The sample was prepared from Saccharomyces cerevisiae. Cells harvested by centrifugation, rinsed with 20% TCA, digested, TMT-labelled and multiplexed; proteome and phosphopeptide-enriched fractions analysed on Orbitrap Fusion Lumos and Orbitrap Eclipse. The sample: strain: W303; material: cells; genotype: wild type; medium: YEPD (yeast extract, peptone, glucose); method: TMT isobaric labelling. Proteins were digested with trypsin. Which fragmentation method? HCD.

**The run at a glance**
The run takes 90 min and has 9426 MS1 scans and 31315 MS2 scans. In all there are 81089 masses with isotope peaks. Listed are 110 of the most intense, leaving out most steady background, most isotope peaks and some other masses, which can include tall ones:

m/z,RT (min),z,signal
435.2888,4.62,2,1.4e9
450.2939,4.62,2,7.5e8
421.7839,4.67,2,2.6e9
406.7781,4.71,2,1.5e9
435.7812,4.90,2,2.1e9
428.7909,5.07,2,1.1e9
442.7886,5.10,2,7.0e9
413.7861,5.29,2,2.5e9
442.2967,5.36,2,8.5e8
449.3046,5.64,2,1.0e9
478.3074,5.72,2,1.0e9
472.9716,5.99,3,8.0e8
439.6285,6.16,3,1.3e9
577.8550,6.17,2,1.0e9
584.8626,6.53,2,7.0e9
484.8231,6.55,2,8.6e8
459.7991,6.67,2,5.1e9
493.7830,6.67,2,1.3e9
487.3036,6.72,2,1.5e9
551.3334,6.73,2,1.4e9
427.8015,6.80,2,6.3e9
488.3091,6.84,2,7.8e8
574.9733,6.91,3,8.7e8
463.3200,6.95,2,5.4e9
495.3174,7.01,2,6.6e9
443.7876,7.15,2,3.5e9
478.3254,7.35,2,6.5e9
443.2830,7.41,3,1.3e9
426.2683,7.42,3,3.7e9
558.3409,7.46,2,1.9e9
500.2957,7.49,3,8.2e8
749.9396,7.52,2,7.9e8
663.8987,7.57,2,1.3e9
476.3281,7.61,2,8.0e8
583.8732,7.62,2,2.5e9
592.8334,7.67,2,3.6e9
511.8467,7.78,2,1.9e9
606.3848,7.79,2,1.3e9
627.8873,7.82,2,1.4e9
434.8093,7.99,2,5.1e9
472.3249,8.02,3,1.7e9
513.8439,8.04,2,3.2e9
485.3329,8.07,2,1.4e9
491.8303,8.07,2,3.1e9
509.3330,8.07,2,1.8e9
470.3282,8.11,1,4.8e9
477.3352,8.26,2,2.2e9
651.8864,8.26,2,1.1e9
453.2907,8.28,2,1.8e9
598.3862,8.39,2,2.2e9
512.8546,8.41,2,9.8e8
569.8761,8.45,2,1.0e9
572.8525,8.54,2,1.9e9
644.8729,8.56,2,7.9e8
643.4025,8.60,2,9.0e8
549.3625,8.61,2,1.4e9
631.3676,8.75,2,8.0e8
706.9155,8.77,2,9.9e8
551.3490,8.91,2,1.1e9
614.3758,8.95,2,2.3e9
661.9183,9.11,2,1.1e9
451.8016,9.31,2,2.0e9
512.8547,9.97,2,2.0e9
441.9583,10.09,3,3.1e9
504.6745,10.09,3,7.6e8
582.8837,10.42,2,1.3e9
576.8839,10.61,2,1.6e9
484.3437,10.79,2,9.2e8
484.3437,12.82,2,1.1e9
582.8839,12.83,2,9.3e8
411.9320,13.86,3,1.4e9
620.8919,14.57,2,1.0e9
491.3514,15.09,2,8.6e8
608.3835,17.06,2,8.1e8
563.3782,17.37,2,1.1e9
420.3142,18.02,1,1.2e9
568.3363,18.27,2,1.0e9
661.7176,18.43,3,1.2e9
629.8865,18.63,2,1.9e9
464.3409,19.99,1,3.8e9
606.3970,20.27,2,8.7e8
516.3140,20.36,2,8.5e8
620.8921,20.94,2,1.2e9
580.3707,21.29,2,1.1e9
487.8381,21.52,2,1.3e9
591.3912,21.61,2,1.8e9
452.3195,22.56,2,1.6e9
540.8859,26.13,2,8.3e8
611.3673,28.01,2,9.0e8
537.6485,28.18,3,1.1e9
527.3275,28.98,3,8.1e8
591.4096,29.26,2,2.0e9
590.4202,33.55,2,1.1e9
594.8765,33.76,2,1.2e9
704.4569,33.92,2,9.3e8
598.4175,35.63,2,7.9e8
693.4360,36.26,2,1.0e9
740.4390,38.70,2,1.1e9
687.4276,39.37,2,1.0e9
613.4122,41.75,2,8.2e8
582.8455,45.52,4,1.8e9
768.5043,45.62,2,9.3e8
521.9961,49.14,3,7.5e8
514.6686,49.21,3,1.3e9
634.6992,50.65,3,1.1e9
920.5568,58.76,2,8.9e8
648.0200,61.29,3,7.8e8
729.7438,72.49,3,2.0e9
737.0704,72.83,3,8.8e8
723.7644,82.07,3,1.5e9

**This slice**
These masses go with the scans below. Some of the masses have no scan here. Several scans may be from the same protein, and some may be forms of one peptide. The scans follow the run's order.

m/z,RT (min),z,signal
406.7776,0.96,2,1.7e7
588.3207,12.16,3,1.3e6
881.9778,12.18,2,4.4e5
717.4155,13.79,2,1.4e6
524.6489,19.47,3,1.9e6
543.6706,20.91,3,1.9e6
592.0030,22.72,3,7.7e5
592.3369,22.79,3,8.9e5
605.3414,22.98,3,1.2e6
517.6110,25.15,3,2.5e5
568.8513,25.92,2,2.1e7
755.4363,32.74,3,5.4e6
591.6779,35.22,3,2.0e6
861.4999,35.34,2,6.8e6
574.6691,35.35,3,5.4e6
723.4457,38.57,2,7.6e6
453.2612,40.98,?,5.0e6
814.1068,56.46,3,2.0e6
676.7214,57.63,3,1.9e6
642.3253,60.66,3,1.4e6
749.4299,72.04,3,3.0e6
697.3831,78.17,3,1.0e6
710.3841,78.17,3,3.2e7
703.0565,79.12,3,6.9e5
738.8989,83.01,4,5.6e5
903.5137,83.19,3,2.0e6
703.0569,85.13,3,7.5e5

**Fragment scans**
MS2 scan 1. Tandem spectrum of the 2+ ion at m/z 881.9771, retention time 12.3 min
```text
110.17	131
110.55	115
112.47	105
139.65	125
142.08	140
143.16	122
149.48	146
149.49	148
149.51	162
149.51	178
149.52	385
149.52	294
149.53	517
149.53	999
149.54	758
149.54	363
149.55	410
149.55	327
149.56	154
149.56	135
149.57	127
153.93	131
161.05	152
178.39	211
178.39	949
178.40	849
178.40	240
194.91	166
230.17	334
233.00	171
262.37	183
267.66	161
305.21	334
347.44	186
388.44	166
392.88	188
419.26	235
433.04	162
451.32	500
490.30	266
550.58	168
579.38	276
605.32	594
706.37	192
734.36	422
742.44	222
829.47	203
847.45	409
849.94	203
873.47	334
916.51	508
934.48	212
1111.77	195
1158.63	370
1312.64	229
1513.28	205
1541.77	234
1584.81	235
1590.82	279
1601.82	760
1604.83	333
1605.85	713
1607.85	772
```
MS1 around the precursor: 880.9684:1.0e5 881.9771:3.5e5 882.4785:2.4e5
Putative IDs:
* (+304.21)-NADELSSYQK(+304.21), 99%
Source protein: Proteasome subunit alpha type-6 (PRE5, P40302)
Fragment ions: 305.21 is cleaved tag | 419.26 is b1+ | 451.32 is y1+ | 490.30 is b2+ | 579.38 is y2+ | 605.32 is b3+ | 706.37 is a4+ | 734.36 is b4+ | 742.44 is y3+ | 829.47 is y4+ | 847.45 is b5+ | 873.47 is precursor-NH3++ | 916.51 is y5+ | 934.48 is b6+ | 1158.63 is y7+ | 1312.64 is b9+

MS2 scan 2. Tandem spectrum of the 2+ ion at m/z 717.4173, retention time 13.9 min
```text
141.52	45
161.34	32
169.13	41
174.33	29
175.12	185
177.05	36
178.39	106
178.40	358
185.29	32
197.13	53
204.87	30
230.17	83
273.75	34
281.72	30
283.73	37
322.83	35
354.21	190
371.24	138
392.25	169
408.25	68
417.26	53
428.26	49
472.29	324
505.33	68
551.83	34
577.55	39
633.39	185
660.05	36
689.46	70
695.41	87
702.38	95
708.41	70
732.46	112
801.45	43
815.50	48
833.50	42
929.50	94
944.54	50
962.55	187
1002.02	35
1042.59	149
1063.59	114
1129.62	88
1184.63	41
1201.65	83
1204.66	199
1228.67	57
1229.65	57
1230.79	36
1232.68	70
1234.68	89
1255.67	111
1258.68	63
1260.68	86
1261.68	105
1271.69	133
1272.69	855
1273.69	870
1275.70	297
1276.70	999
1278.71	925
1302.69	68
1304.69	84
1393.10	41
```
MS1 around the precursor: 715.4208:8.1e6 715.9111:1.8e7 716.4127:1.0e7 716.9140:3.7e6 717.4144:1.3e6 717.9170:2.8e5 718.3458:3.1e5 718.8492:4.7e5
Putative IDs:
* (+304.21)-SIQVTETPVR, 99%
Source protein: Coatomer subunit beta' (SEC27, P41811)
Fragment ions: 175.12 is y1+ | 354.21 is y3-NH3+ | 371.24 is y3+ | 392.25 is b1+ | 472.29 is y4+ | 505.33 is b2+ | 633.39 is b3+ | 702.38 is y6+ | 708.41 is precursor-H2O++ | 732.46 is b4+ | 801.45 is y7+ | 815.50 is b5-H2O+ | 833.50 is b5+ | 929.50 is y8+ | 944.54 is b6-H2O+ | 962.55 is b6+ | 1042.59 is y9+ | 1063.59 is b7+

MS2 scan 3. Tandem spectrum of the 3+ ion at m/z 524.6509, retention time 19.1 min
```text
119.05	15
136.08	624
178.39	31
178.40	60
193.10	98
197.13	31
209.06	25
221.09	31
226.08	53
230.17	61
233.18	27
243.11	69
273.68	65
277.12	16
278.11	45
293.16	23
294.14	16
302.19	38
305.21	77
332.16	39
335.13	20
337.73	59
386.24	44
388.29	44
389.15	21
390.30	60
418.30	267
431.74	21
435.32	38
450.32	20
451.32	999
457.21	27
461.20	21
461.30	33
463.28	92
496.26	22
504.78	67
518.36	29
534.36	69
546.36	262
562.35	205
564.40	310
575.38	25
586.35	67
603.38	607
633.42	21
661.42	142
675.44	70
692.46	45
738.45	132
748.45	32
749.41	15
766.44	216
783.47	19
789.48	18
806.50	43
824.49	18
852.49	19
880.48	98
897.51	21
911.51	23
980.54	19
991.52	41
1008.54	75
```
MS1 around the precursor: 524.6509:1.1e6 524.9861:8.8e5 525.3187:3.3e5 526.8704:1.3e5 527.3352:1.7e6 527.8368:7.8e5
Putative IDs:
* (+304.21)-LQGYNQIK(+304.21), 99%
Source protein: Oxysterol-binding protein homolog 4 (KES1, P35844)
Fragment ions: 136.08 is Y immonium | 193.10 is internal-GY-CO | 221.09 is internal-GY | 243.11 is internal-NQ | 278.11 is internal-YN | 305.21 is cleaved tag | 335.13 is internal-GYN | 390.30 is a1+ | 418.30 is b1+ | 451.32 is y1+ | 518.36 is a2+ | 546.36 is b2+ | 564.40 is y2+ | 575.38 is a3+ | 586.35 is b3-NH3+ | 603.38 is b3+ | 675.44 is y3-NH3+ | 692.46 is y3+ | 738.45 is a4+ | 749.41 is b4-NH3+ | 766.44 is b4+ | 789.48 is y4-NH3+ | 806.50 is y4+ | 852.49 is a5+ | 880.48 is b5+ | 980.54 is a6+ | 991.52 is b6-NH3+ | 1008.54 is b6+

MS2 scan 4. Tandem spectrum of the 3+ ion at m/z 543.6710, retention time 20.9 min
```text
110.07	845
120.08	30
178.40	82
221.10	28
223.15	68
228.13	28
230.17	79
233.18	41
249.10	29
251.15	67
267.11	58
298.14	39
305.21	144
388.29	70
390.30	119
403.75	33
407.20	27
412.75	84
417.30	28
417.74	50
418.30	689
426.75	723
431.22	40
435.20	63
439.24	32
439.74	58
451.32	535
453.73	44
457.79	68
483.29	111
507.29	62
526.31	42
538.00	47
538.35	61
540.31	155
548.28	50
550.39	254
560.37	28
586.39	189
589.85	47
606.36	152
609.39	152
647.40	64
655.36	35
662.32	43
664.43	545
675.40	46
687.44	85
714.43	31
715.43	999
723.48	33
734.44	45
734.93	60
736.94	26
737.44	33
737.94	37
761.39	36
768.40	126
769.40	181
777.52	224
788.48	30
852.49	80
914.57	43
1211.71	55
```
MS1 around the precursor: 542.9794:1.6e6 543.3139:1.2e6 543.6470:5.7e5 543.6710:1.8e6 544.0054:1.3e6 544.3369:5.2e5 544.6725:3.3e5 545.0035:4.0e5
Putative IDs:
* (+304.21)-IPAEHLNVK(+304.21), 99%
Source protein: Oxysterol-binding protein homolog 4 (KES1, P35844)
Fragment ions: 110.07 is H immonium | 223.15 is internal-HL-CO | 228.13 is internal-LN | 249.10 is internal-EH-H2O | 251.15 is internal-HL | 267.11 is internal-EH | 298.14 is internal-PAE | 305.21 is cleaved tag | 390.30 is a1+ | 417.74 is b5-H2O++ | 418.30 is b1+ | 426.75 is b5++ | 435.20 is internal-PAEH | 451.32 is y1+ | 457.79 is y5++ | 483.29 is b6++ | 538.00 is precursor-NH3+++ | 540.31 is b7++ | 548.28 is internal-PAEHL | 550.39 is y2+ | 586.39 is b3+ | 589.85 is b8++ | 606.36 is y8++ | 647.40 is y3-NH3+ | 662.32 is internal-PAEHLN | 664.43 is y3+ | 687.44 is a4+ | 715.43 is b4+ | 777.52 is y4+ | 852.49 is b5+ | 914.57 is y5+ | 1211.71 is y8+

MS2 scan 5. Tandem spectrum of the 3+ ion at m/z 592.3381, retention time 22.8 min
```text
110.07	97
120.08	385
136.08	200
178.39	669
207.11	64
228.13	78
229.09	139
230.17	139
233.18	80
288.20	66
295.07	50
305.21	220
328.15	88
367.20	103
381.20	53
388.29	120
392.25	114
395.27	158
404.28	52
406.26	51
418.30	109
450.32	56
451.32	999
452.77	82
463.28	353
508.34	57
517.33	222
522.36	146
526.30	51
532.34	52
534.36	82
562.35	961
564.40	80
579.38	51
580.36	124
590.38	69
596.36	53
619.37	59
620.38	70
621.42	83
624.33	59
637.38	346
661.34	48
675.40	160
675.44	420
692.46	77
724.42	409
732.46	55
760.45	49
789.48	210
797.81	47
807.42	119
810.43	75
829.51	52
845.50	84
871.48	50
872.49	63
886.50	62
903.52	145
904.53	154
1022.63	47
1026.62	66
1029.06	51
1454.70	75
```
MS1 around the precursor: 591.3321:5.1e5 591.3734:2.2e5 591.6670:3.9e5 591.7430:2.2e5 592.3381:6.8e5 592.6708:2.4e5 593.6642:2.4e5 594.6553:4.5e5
Putative IDs:
* (+304.21)-SAVINNFSGEK(+304.21) isolated at M+1, 99%
Source protein: Halotolerance protein HAL1 (HAL1, Q01766)
Fragment ions: 120.08 is F immonium | 228.13 is internal-IN | 229.09 is internal-NN | 305.21 is cleaved tag | 392.25 is b1+ | 451.32 is y1+ | 463.28 is b2+ | 534.36 is a3+ | 562.35 is b3+ | 580.36 is y2+ | 619.37 is y3-H2O+ | 620.38 is y3-H2O+ M+1 | 637.38 is y3+ | 675.44 is b4+ | 724.42 is y4+ | 789.48 is b5+ | 871.48 is y5+ | 872.49 is y5+ M+1 | 886.50 is b6-NH3+ | 903.52 is b6+ | 904.53 is b6+ M+1

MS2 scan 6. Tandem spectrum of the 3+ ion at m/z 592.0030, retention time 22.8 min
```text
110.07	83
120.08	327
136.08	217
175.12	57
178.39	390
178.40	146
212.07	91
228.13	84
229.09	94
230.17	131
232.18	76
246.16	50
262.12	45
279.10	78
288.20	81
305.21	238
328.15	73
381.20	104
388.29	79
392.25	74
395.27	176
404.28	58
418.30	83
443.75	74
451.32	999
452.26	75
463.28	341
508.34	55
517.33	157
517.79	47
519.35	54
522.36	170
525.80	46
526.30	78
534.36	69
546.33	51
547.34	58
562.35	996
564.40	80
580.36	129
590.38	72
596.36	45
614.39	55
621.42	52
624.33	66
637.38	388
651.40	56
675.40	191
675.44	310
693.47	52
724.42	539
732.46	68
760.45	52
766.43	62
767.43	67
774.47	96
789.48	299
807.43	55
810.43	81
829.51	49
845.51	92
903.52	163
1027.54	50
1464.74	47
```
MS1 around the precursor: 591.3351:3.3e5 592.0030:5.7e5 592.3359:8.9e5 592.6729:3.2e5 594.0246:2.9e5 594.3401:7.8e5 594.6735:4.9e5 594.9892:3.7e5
Putative IDs:
* (+304.21)-SAVINNFSGEK(+304.21), 99%
Source protein: Halotolerance protein HAL1 (HAL1, Q01766)
Fragment ions: 120.08 is F immonium | 228.13 is internal-IN | 229.09 is internal-NN | 262.12 is internal-NF | 305.21 is cleaved tag | 392.25 is b1+ | 451.32 is y1+ | 463.28 is b2+ | 534.36 is a3+ | 562.35 is b3+ | 580.36 is y2+ | 637.38 is y3+ | 675.44 is b4+ | 724.42 is y4+ | 789.48 is b5+ | 903.52 is b6+

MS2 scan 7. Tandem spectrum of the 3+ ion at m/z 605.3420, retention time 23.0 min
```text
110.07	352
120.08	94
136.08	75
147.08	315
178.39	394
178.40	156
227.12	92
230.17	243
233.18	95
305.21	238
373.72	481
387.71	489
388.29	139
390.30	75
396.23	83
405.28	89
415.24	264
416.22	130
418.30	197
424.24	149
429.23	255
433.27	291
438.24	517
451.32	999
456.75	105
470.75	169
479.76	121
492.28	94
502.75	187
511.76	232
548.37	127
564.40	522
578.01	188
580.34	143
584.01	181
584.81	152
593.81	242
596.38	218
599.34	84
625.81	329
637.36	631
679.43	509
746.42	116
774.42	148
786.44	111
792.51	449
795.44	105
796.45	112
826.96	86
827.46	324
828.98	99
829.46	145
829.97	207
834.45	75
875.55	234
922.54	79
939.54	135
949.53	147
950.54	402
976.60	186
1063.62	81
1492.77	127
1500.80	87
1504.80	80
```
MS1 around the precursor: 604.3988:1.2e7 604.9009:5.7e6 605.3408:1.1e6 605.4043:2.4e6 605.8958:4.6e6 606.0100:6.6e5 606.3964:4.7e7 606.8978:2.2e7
Putative IDs:
* (+304.21)-QFGHTM(+15.99)LDIK(+304.21), 99%
Source protein: Oxysterol-binding protein homolog 4 (KES1, P35844)
Fragment ions: 110.07 is H immonium | 120.08 is F immonium | 305.21 is cleaved tag | 387.71 is b4++ | 405.28 is a1+ | 429.23 is b5-H2O++ | 433.27 is b1+ | 438.24 is b5++ | 451.32 is y1+ | 502.75 is b6-H2O++ | 511.76 is b6++ | 564.40 is y2+ | 580.34 is b2+ | 584.01 is precursor-CH4SO+++ | 599.34 is precursor-H2O+++ | 625.81 is b8++ | 637.36 is b3+ | 679.43 is y3+ | 746.42 is a4+ | 774.42 is b4+ | 792.51 is y4+ | 875.55 is y5-CH4SO+ | 939.54 is y5+ | 976.60 is y6-CH4SO+

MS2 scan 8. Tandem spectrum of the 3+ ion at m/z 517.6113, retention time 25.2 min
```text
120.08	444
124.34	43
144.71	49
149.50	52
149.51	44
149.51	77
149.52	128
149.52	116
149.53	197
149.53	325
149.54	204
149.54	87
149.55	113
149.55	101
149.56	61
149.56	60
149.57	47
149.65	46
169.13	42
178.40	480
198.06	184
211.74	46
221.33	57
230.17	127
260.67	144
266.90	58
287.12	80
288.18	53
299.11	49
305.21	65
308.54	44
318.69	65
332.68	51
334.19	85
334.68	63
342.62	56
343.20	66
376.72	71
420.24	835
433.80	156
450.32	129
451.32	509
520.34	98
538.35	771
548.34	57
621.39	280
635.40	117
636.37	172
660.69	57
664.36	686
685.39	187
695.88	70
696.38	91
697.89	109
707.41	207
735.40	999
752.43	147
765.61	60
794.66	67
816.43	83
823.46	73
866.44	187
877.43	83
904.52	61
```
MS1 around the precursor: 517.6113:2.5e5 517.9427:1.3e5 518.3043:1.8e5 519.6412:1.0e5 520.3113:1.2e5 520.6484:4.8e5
Putative IDs:
* (+304.21)-DPFAMM(+15.99)SK(+304.21), 99%
Source protein: Protein translocation protein SEC63 (SEC63, P14906)
Fragment ions: 120.08 is F immonium | 260.67 is y2-H2O++ | 305.21 is cleaved tag | 334.19 is y3-H2O++ | 334.68 is y3-NH3++ | 343.20 is y3++ | 420.24 is b1+ | 451.32 is y1+ | 520.34 is y2-H2O+ | 538.35 is y2+ | 621.39 is y3-CH4SO+ | 636.37 is a3+ | 664.36 is b3+ | 685.39 is y3+ | 707.41 is a4+ | 735.40 is b4+ | 752.43 is y4-CH4SO+ | 816.43 is y4+ | 823.46 is y5-CH4SO+ | 866.44 is b5+

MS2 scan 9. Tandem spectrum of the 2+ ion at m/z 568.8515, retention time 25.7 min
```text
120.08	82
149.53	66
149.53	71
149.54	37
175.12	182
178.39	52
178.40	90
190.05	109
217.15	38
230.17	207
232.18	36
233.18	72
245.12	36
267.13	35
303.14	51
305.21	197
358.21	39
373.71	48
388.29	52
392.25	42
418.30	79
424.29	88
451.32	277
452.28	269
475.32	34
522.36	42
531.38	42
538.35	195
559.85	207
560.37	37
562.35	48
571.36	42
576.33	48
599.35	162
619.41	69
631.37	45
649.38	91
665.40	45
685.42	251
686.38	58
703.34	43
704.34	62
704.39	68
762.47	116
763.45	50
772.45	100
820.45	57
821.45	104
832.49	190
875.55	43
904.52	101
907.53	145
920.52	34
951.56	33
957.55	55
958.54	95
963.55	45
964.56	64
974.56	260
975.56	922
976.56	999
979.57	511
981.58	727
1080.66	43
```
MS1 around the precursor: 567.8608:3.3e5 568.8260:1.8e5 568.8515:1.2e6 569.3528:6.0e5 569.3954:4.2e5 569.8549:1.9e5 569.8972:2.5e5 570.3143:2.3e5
Putative IDs:
* (+304.21)-SVASLLSR, 85%
Source protein: DNA polymerase epsilon subunit C (DPB3, P27344)
Fragment ions: 175.12 is y1+ | 245.12 is y2-NH3+ | 305.21 is cleaved tag | 358.21 is y3-NH3+ | 392.25 is b1+ | 559.85 is precursor-H2O++ | 562.35 is b3+ | 631.37 is b4-H2O+ | 649.38 is b4+ | 762.47 is b5+ | 875.55 is b6+

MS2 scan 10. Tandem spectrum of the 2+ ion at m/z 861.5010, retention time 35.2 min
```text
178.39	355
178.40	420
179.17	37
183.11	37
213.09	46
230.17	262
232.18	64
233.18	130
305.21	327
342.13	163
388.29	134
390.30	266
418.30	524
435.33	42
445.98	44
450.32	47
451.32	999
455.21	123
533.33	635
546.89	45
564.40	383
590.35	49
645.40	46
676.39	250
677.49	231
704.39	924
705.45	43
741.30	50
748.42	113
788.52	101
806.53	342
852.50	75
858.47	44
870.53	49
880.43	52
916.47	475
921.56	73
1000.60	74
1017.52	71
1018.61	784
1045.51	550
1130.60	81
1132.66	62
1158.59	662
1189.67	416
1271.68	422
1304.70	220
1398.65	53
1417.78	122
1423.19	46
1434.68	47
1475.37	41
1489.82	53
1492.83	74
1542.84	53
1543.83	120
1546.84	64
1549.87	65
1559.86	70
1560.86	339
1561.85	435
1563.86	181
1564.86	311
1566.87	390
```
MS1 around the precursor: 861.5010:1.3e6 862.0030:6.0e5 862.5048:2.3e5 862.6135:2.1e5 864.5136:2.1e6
Putative IDs:
* (+304.21)-IDGNPDELIK(+304.21), 99%
Source protein: Proteasome subunit alpha type-6 (PRE5, P40302)
Fragment ions: 213.09 is internal-PD | 305.21 is cleaved tag | 342.13 is internal-PDE | 390.30 is a1+ | 418.30 is b1+ | 451.32 is y1+ | 455.21 is internal-PDEL | 533.33 is b2+ | 564.40 is y2+ | 590.35 is b3+ | 676.39 is a4+ | 677.49 is y3+ | 704.39 is b4+ | 788.52 is y4-H2O+ | 806.53 is y4+ | 852.50 is precursor-H2O++ | 916.47 is b6+ | 921.56 is y5+ | 1000.60 is y6-H2O+ | 1017.52 is a7+ | 1018.61 is y6+ | 1045.51 is b7+ | 1130.60 is a8+ | 1132.66 is y7+ | 1158.59 is b8+ | 1189.67 is y8+ | 1271.68 is b9+ | 1304.70 is y9+

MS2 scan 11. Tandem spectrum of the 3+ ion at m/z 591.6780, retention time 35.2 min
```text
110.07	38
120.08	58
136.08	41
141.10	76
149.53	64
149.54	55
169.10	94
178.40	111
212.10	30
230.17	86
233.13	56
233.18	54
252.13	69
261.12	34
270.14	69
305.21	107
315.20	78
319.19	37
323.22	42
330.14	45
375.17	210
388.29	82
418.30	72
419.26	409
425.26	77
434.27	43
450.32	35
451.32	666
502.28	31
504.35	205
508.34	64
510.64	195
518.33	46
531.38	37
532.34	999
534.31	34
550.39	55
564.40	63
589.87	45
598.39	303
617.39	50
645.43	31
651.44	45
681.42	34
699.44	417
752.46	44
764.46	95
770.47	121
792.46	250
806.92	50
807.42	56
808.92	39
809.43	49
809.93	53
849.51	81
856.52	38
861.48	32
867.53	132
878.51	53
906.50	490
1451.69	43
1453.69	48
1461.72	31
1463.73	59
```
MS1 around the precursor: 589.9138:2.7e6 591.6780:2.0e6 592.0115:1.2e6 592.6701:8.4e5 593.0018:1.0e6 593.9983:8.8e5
Putative IDs:
* (+304.21)-NIPYNPATFK(+304.21), 99%
Source protein: Altered inheritance of mitochondria protein 4 (AIM4, P38305)
Fragment ions: 120.08 is F immonium | 136.08 is Y immonium | 141.10 is internal-PA-CO | 169.10 is internal-PA | 212.10 is internal-NP | 233.13 is internal-PY-CO | 252.13 is internal-PAT-H2O | 261.12 is internal-PY | 270.14 is internal-PAT | 305.21 is cleaved tag | 375.17 is internal-PYN | 419.26 is b1+ | 425.26 is y5-H2O++ | 434.27 is y5++ | 451.32 is y1+ | 504.35 is a2+ | 532.34 is b2+ | 598.39 is y2+ | 681.42 is y3-H2O+ | 699.44 is y3+ | 752.46 is y4-H2O+ | 764.46 is a4+ | 770.47 is y4+ | 792.46 is b4+ | 849.51 is y5-H2O+ | 867.53 is y5+ | 878.51 is a5+ | 906.50 is b5+

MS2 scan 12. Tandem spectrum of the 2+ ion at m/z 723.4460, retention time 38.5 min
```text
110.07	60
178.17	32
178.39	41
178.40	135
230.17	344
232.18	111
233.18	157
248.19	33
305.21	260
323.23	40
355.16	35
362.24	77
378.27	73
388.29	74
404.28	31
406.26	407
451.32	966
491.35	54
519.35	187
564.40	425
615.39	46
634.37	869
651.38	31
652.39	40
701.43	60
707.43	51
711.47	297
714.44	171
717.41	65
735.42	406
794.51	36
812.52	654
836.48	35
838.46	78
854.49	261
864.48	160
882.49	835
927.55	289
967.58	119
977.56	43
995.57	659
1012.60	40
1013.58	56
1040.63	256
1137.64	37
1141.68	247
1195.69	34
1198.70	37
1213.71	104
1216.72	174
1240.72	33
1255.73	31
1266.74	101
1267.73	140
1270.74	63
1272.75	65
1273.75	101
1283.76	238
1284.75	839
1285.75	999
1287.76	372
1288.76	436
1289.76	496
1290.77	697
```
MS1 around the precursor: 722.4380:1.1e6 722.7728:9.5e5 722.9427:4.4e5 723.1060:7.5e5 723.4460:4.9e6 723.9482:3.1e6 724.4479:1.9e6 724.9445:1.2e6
Putative IDs:
* (+304.21)-TLDTFIK(+304.21), 99%
Source protein: Proteasome subunit alpha type-6 (PRE5, P40302)
Fragment ions: 305.21 is cleaved tag | 378.27 is a1+ | 406.26 is b1+ | 451.32 is y1+ | 491.35 is a2+ | 519.35 is b2+ | 564.40 is y2+ | 634.37 is b3+ | 707.43 is a4+ | 711.47 is y3+ | 714.44 is precursor-H2O++ | 717.41 is b4-H2O+ | 735.42 is b4+ | 794.51 is y4-H2O+ | 812.52 is y4+ | 854.49 is a5+ | 864.48 is b5-H2O+ | 882.49 is b5+ | 927.55 is y5+ | 967.58 is a6+ | 977.56 is b6-H2O+ | 995.57 is b6+ | 1040.63 is y6+

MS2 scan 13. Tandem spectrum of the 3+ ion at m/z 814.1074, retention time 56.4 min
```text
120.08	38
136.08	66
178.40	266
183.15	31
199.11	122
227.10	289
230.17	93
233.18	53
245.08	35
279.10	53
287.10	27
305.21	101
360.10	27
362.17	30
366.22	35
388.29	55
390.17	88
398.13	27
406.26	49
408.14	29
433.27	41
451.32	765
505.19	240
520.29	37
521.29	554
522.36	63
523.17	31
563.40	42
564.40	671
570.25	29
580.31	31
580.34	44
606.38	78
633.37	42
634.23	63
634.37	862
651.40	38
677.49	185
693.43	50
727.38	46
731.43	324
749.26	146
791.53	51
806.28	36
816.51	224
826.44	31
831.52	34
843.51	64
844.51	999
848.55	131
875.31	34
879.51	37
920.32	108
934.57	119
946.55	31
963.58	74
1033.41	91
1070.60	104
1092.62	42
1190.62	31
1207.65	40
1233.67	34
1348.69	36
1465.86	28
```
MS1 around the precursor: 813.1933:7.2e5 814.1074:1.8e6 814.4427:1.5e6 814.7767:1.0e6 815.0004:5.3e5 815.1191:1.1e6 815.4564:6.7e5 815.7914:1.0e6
Putative IDs:
* (+304.21)-TDIPIPEYDEDGNLLK(+304.21), 99%
Source protein: Protein ECM19 (ECM19, Q06011)
Fragment ions: 136.08 is Y immonium | 199.11 is internal-PE-CO | 227.10 is internal-PE | 245.08 is internal-DE | 279.10 is internal-YD | 287.10 is internal-DGN | 305.21 is cleaved tag | 360.10 is internal-DED | 390.17 is internal-PEY | 406.26 is b1+ | 408.14 is internal-EYD | 451.32 is y1+ | 505.19 is internal-PEYD | 521.29 is b2+ | 523.17 is internal-YDED | 564.40 is y2+ | 606.38 is a3+ | 634.23 is internal-PEYDE | 634.37 is b3+ | 677.49 is y3+ | 731.43 is b4+ | 749.26 is internal-PEYDED | 791.53 is y4+ | 816.51 is a5+ | 831.52 is y5-NH3+ | 844.51 is b5+ | 848.55 is y5+ | 946.55 is y6-NH3+ | 963.58 is y6+ | 1070.60 is b7+ | 1092.62 is y7+ | 1190.62 is y8-NH3+ | 1207.65 is y8+ | 1233.67 is b8+ | 1348.69 is b9+

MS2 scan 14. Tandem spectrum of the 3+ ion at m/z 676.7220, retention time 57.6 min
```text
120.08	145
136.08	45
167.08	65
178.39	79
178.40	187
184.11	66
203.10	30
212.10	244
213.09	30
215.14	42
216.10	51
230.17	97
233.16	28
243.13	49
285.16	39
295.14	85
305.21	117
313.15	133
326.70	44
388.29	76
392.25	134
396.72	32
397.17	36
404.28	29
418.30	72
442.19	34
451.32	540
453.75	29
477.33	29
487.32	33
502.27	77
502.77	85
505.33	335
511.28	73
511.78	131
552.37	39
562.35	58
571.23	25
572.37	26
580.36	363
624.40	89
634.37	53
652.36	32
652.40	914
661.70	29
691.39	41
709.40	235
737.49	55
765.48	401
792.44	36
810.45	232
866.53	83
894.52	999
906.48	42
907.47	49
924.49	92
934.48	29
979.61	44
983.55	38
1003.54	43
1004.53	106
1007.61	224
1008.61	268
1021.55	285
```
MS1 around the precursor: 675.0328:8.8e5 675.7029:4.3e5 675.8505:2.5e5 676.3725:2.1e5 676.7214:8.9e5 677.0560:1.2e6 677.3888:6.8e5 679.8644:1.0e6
Putative IDs:
* (+304.21)-SLFIELPNTEEK(+304.21), 99%
Source protein: Ribosome biogenesis ATPase RIX7 (RIX7, Q07844)
Fragment ions: 120.08 is F immonium | 184.11 is internal-PN-CO | 212.10 is internal-PN | 215.14 is internal-IE-CO | 216.10 is internal-NT | 243.13 is internal-IE | 295.14 is internal-PNT-H2O | 305.21 is cleaved tag | 313.15 is internal-PNT | 392.25 is b1+ | 396.72 is y4-H2O++ | 442.19 is internal-PNTE | 451.32 is y1+ | 453.75 is y5-H2O++ | 477.33 is a2+ | 487.32 is b2-H2O+ | 502.27 is y6-H2O++ | 502.77 is y6-NH3++ | 505.33 is b2+ | 511.28 is y6++ | 562.35 is y2-H2O+ | 571.23 is internal-PNTEE | 580.36 is y2+ | 624.40 is a3+ | 652.40 is b3+ | 691.39 is y3-H2O+ | 709.40 is y3+ | 737.49 is a4+ | 765.48 is b4+ | 792.44 is y4-H2O+ | 810.45 is y4+ | 866.53 is a5+ | 894.52 is b5+ | 906.48 is y5-H2O+ | 907.47 is y5-NH3+ | 924.49 is y5+ | 979.61 is a6+ | 1003.54 is y6-H2O+ | 1004.53 is y6-NH3+ | 1007.61 is b6+ | 1008.61 is b6+ M+1 | 1021.55 is y6+

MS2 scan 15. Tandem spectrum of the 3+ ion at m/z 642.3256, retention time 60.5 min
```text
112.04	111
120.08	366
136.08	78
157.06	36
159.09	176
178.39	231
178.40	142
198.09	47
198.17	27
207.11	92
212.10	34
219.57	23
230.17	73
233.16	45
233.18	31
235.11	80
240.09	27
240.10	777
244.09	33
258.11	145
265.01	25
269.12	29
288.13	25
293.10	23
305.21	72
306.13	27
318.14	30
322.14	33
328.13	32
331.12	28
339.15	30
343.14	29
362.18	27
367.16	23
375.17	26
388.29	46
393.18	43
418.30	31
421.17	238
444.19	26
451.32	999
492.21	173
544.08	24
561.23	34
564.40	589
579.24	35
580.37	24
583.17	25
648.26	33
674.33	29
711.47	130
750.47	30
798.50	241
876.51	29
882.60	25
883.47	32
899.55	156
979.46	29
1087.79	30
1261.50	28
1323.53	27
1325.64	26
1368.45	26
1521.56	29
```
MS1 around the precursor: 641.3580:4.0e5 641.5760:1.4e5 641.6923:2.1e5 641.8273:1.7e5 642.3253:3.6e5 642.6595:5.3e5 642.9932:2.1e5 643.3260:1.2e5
Putative IDs:
* (+42.01)-SQYASSSSWTSFLK(+304.21), 99%
Source protein: Oxysterol-binding protein homolog 4 (KES1, P35844)
Fragment ions: 120.08 is F immonium | 136.08 is Y immonium | 159.09 is W immonium | 207.11 is internal-YA-CO | 235.11 is internal-YA | 240.10 is b2-H2O+ | 258.11 is b2+ | 288.13 is internal-WT | 305.21 is cleaved tag | 322.14 is internal-YAS | 375.17 is internal-SWT | 393.18 is a3+ | 421.17 is b3+ | 451.32 is y1+ | 492.21 is b4+ | 561.23 is b5-H2O+ | 564.40 is y2+ | 579.24 is b5+ | 648.26 is b6-H2O+ | 711.47 is y3+ | 798.50 is y4+ | 899.55 is y5+

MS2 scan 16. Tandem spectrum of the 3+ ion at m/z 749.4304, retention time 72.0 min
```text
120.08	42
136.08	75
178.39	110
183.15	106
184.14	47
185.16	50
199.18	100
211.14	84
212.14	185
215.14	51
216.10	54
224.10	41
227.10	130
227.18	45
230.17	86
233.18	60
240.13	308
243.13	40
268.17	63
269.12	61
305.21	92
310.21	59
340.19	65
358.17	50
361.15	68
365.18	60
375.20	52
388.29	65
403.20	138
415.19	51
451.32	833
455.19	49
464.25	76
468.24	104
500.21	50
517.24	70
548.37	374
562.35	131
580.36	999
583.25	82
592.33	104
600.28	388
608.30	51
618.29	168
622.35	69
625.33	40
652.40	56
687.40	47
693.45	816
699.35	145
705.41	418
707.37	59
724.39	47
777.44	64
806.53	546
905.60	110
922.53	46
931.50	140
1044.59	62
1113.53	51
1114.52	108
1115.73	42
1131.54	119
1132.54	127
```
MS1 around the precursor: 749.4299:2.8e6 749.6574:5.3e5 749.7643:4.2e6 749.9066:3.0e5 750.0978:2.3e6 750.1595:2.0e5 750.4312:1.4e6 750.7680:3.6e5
Putative IDs:
* (+304.21)-DATIPELQALLNDPK(+304.21), 75%
Source protein: Deoxyhypusine hydroxylase (LIA1, P47120), if the peptide is right
Fragment ions: 305.21 is cleaved tag | 340.19 is internal-IPE | 451.32 is y1+ | 468.24 is internal-PELQ | 548.37 is y2+ | 592.33 is b3+ | 687.40 is b4-H2O+ | 705.41 is b4+ | 777.44 is y4+ | 931.50 is b6+ | 1044.59 is b7+

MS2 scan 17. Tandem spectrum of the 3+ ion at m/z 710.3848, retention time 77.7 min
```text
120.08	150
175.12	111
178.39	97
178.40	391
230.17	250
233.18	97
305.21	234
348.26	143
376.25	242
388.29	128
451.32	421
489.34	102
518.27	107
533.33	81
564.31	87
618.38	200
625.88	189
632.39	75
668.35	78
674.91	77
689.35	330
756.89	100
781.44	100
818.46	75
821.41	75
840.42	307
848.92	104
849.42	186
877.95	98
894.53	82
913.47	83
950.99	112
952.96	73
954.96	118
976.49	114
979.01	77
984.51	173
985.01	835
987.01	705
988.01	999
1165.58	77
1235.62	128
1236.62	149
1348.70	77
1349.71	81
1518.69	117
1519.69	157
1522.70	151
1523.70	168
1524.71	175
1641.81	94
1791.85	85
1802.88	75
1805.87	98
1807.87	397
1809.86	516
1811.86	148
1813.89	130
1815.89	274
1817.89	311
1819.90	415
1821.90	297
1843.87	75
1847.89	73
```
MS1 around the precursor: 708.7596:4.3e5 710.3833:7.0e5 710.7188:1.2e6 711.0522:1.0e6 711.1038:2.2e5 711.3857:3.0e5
Putative IDs:
* (+304.21)-AIEYIAESFVNDK(+304.21) plus a sodium ion in place of a proton (+21.982 Da), site not determined, 40%
Source protein: Deoxyhypusine hydroxylase (LIA1, P47120), if the peptide is right
Fragment ions: 120.08 is F immonium | 305.21 is cleaved tag | 348.26 is a1+ | 376.25 is b1+ | 451.32 is y1+ | 489.34 is b2+ | 518.27 is y6++ | 618.38 is b3+ | 781.44 is b4+ | 894.53 is b5+ | 1235.62 is y8+ | 1236.62 is y8+ M+1 | 1348.70 is y9+ | 1349.71 is y9+ M+1

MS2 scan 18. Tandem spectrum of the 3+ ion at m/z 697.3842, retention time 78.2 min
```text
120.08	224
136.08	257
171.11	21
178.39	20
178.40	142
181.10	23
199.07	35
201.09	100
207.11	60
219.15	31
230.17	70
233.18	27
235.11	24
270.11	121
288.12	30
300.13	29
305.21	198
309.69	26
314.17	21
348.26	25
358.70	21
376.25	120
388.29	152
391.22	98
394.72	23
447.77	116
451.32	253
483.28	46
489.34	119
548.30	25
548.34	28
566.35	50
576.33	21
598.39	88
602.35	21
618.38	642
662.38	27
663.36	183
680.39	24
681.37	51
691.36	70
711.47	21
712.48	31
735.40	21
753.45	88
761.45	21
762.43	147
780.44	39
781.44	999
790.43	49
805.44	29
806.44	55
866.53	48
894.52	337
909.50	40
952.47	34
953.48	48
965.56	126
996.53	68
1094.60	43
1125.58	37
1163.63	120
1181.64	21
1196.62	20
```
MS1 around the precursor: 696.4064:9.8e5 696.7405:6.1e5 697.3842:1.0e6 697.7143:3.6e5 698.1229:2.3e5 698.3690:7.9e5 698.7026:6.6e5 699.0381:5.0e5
Putative IDs:
* (+304.21)-AIEYIAESFVN(-17.03)DK(+304.21), 60%
Source protein: Deoxyhypusine hydroxylase (LIA1, P47120), if the peptide is right
Fragment ions: 120.08 is F immonium | 136.08 is Y immonium | 201.09 is internal-AE | 207.11 is internal-SF-CO | 235.11 is internal-SF | 270.11 is internal-AES-H2O | 288.12 is internal-AES | 305.21 is cleaved tag | 314.17 is internal-IAE | 348.26 is a1+ | 376.25 is b1+ | 451.32 is y1+ | 489.34 is b2+ | 548.34 is y2-H2O+ | 566.35 is y2+ | 618.38 is b3+ | 663.36 is y3+ | 753.45 is a4+ | 762.43 is y4+ | 781.44 is b4+ | 866.53 is a5+ | 894.52 is b5+ | 909.50 is y5+ | 965.56 is b6+ | 996.53 is y6+ | 1094.60 is b7+ | 1125.58 is y7+ | 1163.63 is b8-H2O+ | 1181.64 is b8+ | 1196.62 is y8+

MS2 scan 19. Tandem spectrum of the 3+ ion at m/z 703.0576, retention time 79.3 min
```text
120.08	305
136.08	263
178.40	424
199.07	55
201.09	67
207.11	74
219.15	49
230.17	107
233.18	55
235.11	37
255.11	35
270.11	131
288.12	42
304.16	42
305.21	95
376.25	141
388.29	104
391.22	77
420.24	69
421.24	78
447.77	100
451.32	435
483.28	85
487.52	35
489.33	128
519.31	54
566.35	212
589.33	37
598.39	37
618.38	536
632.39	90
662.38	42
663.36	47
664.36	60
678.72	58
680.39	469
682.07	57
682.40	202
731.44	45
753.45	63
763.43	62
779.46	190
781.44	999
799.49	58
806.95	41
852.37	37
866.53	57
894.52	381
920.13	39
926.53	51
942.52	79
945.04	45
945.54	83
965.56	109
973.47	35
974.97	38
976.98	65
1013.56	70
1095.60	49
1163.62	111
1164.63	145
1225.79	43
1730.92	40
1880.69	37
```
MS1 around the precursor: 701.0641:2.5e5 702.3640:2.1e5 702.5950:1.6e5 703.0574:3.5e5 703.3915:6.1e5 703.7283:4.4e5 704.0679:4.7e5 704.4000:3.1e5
Putative IDs:
* (+304.21)-AIEYIAESFVNDK(+304.21), 99%
Source protein: Deoxyhypusine hydroxylase (LIA1, P47120)
Fragment ions: 120.08 is F immonium | 136.08 is Y immonium | 201.09 is internal-AE | 207.11 is internal-SF-CO | 235.11 is internal-SF | 270.11 is internal-AES-H2O | 288.12 is internal-AES | 305.21 is cleaved tag | 376.25 is b1+ | 451.32 is y1+ | 489.33 is b2+ | 566.35 is y2+ | 618.38 is b3+ | 662.38 is y3-H2O+ | 663.36 is y3-NH3+ | 680.39 is y3+ | 753.45 is a4+ | 763.43 is b4-H2O+ | 779.46 is y4+ | 781.44 is b4+ | 866.53 is a5+ | 894.52 is b5+ | 926.53 is y5+ | 965.56 is b6+ | 1013.56 is y6+ | 1163.62 is b8-H2O+ | 1164.63 is b8-H2O+ M+1

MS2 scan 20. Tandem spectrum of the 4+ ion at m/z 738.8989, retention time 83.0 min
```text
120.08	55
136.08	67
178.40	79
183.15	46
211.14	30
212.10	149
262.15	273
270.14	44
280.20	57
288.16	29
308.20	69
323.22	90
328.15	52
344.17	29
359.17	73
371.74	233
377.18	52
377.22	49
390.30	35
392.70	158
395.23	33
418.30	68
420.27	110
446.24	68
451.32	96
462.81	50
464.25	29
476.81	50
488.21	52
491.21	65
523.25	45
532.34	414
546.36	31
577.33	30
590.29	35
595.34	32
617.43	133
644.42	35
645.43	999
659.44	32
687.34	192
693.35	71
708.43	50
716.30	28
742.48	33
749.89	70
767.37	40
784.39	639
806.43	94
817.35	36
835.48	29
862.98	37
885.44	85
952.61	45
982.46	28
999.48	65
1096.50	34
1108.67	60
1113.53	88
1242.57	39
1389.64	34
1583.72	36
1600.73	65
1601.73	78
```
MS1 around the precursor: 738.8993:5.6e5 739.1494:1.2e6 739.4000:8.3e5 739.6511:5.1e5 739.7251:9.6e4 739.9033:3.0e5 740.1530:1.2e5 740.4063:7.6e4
Putative IDs:
* (+304.21)-INLPPISSLLPNFENNTPPNVDSR, 99%
Source protein: Zinc finger protein CRM3 (CMR3, Q12145)
Fragment ions: 120.08 is F immonium | 183.15 is internal-LP-CO | 211.14 is internal-LP | 212.10 is internal-PN | 262.15 is y2+ | 270.14 is internal-ISS-H2O | 288.16 is internal-ISS | 308.20 is internal-LPP | 344.17 is y6++ | 359.17 is y3-H2O+ | 377.18 is y3+ | 390.30 is a1+ | 392.70 is y7++ | 395.23 is internal-PPIS | 418.30 is b1+ | 488.21 is internal-PNFE | 523.25 is internal-PPNVD | 532.34 is b2+ | 590.29 is y5+ | 595.34 is internal-PPISSL | 617.43 is a3+ | 645.43 is b3+ | 687.34 is y6+ | 716.30 is internal-PNFENN | 742.48 is b4+ | 767.37 is y7-NH3+ | 784.39 is y7+ | 885.44 is y8+ | 952.61 is b6+ | 982.46 is y9-NH3+ | 999.48 is y9+ | 1096.50 is y10-NH3+ | 1108.67 is b8-H2O+ | 1113.53 is y10+ | 1242.57 is y11+ | 1389.64 is y12+ | 1583.72 is y14-NH3+ | 1600.73 is y14+ | 1601.73 is y14+ M+1

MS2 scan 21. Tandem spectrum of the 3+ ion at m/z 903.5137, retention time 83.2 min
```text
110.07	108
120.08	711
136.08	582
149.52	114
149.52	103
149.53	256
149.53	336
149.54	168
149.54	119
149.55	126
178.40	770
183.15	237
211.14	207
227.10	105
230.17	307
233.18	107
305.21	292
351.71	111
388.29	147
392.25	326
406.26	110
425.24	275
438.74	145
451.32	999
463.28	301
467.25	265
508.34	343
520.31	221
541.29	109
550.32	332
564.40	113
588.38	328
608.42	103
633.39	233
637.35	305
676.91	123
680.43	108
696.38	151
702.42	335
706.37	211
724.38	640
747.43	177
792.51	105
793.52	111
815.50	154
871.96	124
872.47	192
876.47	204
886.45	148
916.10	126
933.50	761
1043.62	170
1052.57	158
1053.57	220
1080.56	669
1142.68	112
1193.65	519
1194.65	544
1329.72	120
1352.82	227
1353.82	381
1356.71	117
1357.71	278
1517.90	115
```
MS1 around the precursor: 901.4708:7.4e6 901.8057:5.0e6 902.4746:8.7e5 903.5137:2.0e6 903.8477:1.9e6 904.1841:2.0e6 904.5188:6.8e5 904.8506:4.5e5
Putative IDs:
* (+304.21)-TNLNEGFLYPIVDLLNHK(+304.21), 99%
Source protein: Protein-lysine N-methyltransferase EFM1 (EFM1, P38732)
Fragment ions: 110.07 is H immonium | 120.08 is F immonium | 136.08 is Y immonium | 183.15 is internal-PI-CO | 211.14 is internal-PI | 305.21 is cleaved tag | 351.71 is y3++ | 406.26 is b1+ | 425.24 is internal-PIVD | 451.32 is y1+ | 520.31 is b2+ | 588.38 is y2+ | 633.39 is b3+ | 676.91 is y9++ | 702.42 is y3+ | 747.43 is b4+ | 815.50 is y4+ | 876.47 is b5+ | 933.50 is b6+ | 1043.62 is y6+ | 1052.57 is a7+ | 1080.56 is b7+ | 1142.68 is y7+ | 1193.65 is b8+ | 1194.65 is b8+ M+1 | 1352.82 is y9+ | 1356.71 is b9+

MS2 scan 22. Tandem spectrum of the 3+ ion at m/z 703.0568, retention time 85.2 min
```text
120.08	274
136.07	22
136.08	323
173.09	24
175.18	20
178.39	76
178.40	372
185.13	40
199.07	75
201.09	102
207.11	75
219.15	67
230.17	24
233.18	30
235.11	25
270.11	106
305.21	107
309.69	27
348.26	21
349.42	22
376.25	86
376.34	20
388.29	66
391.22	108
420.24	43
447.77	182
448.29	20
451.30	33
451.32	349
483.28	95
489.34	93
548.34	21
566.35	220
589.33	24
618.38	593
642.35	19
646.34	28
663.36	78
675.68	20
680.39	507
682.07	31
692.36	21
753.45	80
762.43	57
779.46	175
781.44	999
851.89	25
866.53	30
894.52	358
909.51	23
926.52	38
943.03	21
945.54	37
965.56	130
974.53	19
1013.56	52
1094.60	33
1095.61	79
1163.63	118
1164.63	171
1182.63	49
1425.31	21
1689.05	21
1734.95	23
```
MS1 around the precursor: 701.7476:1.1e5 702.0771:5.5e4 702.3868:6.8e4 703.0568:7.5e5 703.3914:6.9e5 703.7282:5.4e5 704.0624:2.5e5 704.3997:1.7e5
Same precursor as scan 19, but 6 min later. Recurring here: that scan's b5+, b6+, y1+, y2+, y3+, y4+, y5+ and y6+.
Putative IDs:
* (+304.21)-AIEYIAESFVNDK(+304.21), 99%
Source protein: Deoxyhypusine hydroxylase (LIA1, P47120)
Fragment ions: 120.08 is F immonium | 136.08 is Y immonium | 173.09 is internal-AE-CO | 185.13 is internal-IA | 201.09 is internal-AE | 207.11 is internal-SF-CO | 235.11 is internal-SF | 305.21 is cleaved tag | 348.26 is a1+ | 376.25 is b1+ | 451.32 is y1+ | 489.34 is b2+ | 548.34 is y2-H2O+ | 566.35 is y2+ | 618.38 is b3+ | 663.36 is y3-NH3+ | 680.39 is y3+ | 753.45 is a4+ | 762.43 is y4-NH3+ | 779.46 is y4+ | 781.44 is b4+ | 866.53 is a5+ | 894.52 is b5+ | 909.51 is y5-NH3+ | 926.52 is y5+ | 965.56 is b6+ | 1013.56 is y6+ | 1094.60 is b7+ | 1163.63 is b8-H2O+

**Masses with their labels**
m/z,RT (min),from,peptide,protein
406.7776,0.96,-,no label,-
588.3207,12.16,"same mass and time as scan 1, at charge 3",(+304.21)-NADELSSYQK(+304.21),PRE5
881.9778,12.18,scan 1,(+304.21)-NADELSSYQK(+304.21),PRE5
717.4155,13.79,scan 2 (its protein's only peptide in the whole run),(+304.21)-SIQVTETPVR,SEC27 (rests on one peptide)
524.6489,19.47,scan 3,(+304.21)-LQGYNQIK(+304.21),KES1
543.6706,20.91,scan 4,(+304.21)-IPAEHLNVK(+304.21),KES1
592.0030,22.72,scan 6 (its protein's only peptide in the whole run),(+304.21)-SAVINNFSGEK(+304.21),HAL1 (rests on one peptide)
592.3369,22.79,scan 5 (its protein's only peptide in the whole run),(+304.21)-SAVINNFSGEK(+304.21) isolated at M+1,HAL1 (rests on one peptide)
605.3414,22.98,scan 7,(+304.21)-QFGHTM(+15.99)LDIK(+304.21),KES1
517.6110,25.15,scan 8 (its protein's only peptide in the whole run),(+304.21)-DPFAMM(+15.99)SK(+304.21),SEC63 (rests on one peptide)
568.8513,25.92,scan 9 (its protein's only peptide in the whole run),(+304.21)-SVASLLSR,DPB3 (rests on one peptide)
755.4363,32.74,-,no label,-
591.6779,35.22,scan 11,(+304.21)-NIPYNPATFK(+304.21),AIM4
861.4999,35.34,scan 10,(+304.21)-IDGNPDELIK(+304.21),PRE5
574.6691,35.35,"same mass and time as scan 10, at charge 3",(+304.21)-IDGNPDELIK(+304.21),PRE5
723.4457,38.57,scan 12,(+304.21)-TLDTFIK(+304.21),PRE5
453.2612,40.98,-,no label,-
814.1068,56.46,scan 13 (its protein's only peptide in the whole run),(+304.21)-TDIPIPEYDEDGNLLK(+304.21),ECM19 (rests on one peptide)
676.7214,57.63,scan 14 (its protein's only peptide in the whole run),(+304.21)-SLFIELPNTEEK(+304.21),RIX7 (rests on one peptide)
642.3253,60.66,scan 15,(+42.01)-SQYASSSSWTSFLK(+304.21),KES1
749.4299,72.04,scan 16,(+304.21)-DATIPELQALLNDPK(+304.21) (uncertain),"LIA1, if the peptide is right"
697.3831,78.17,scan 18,(+304.21)-AIEYIAESFVN(-17.03)DK(+304.21) (uncertain),"LIA1, if the peptide is right"
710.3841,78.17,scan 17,"(+304.21)-AIEYIAESFVNDK(+304.21) plus a sodium ion in place of a proton (+21.982 Da), site not determined (only a guess)","LIA1, if the peptide is right"
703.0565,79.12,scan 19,(+304.21)-AIEYIAESFVNDK(+304.21),LIA1
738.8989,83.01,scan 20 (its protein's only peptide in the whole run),(+304.21)-INLPPISSLLPNFENNTPPNVDSR,CMR3 (rests on one peptide)
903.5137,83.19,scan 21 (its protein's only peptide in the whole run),(+304.21)-TNLNEGFLYPIVDLLNHK(+304.21),EFM1 (rests on one peptide)
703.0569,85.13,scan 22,(+304.21)-AIEYIAESFVNDK(+304.21),LIA1

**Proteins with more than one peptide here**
- Scans 1, 10 and 12: 3 peptides of Proteasome subunit alpha type-6 (PRE5, P40302). These scans cover residues 52-61 and 175-191 of its 234 residues.
- Scans 3, 4, 7 and 15: 4 peptides of Oxysterol-binding protein homolog 4 (KES1, P35844). These scans cover residues 2-15, 161-168, 181-190 and 295-303 of its 434 residues.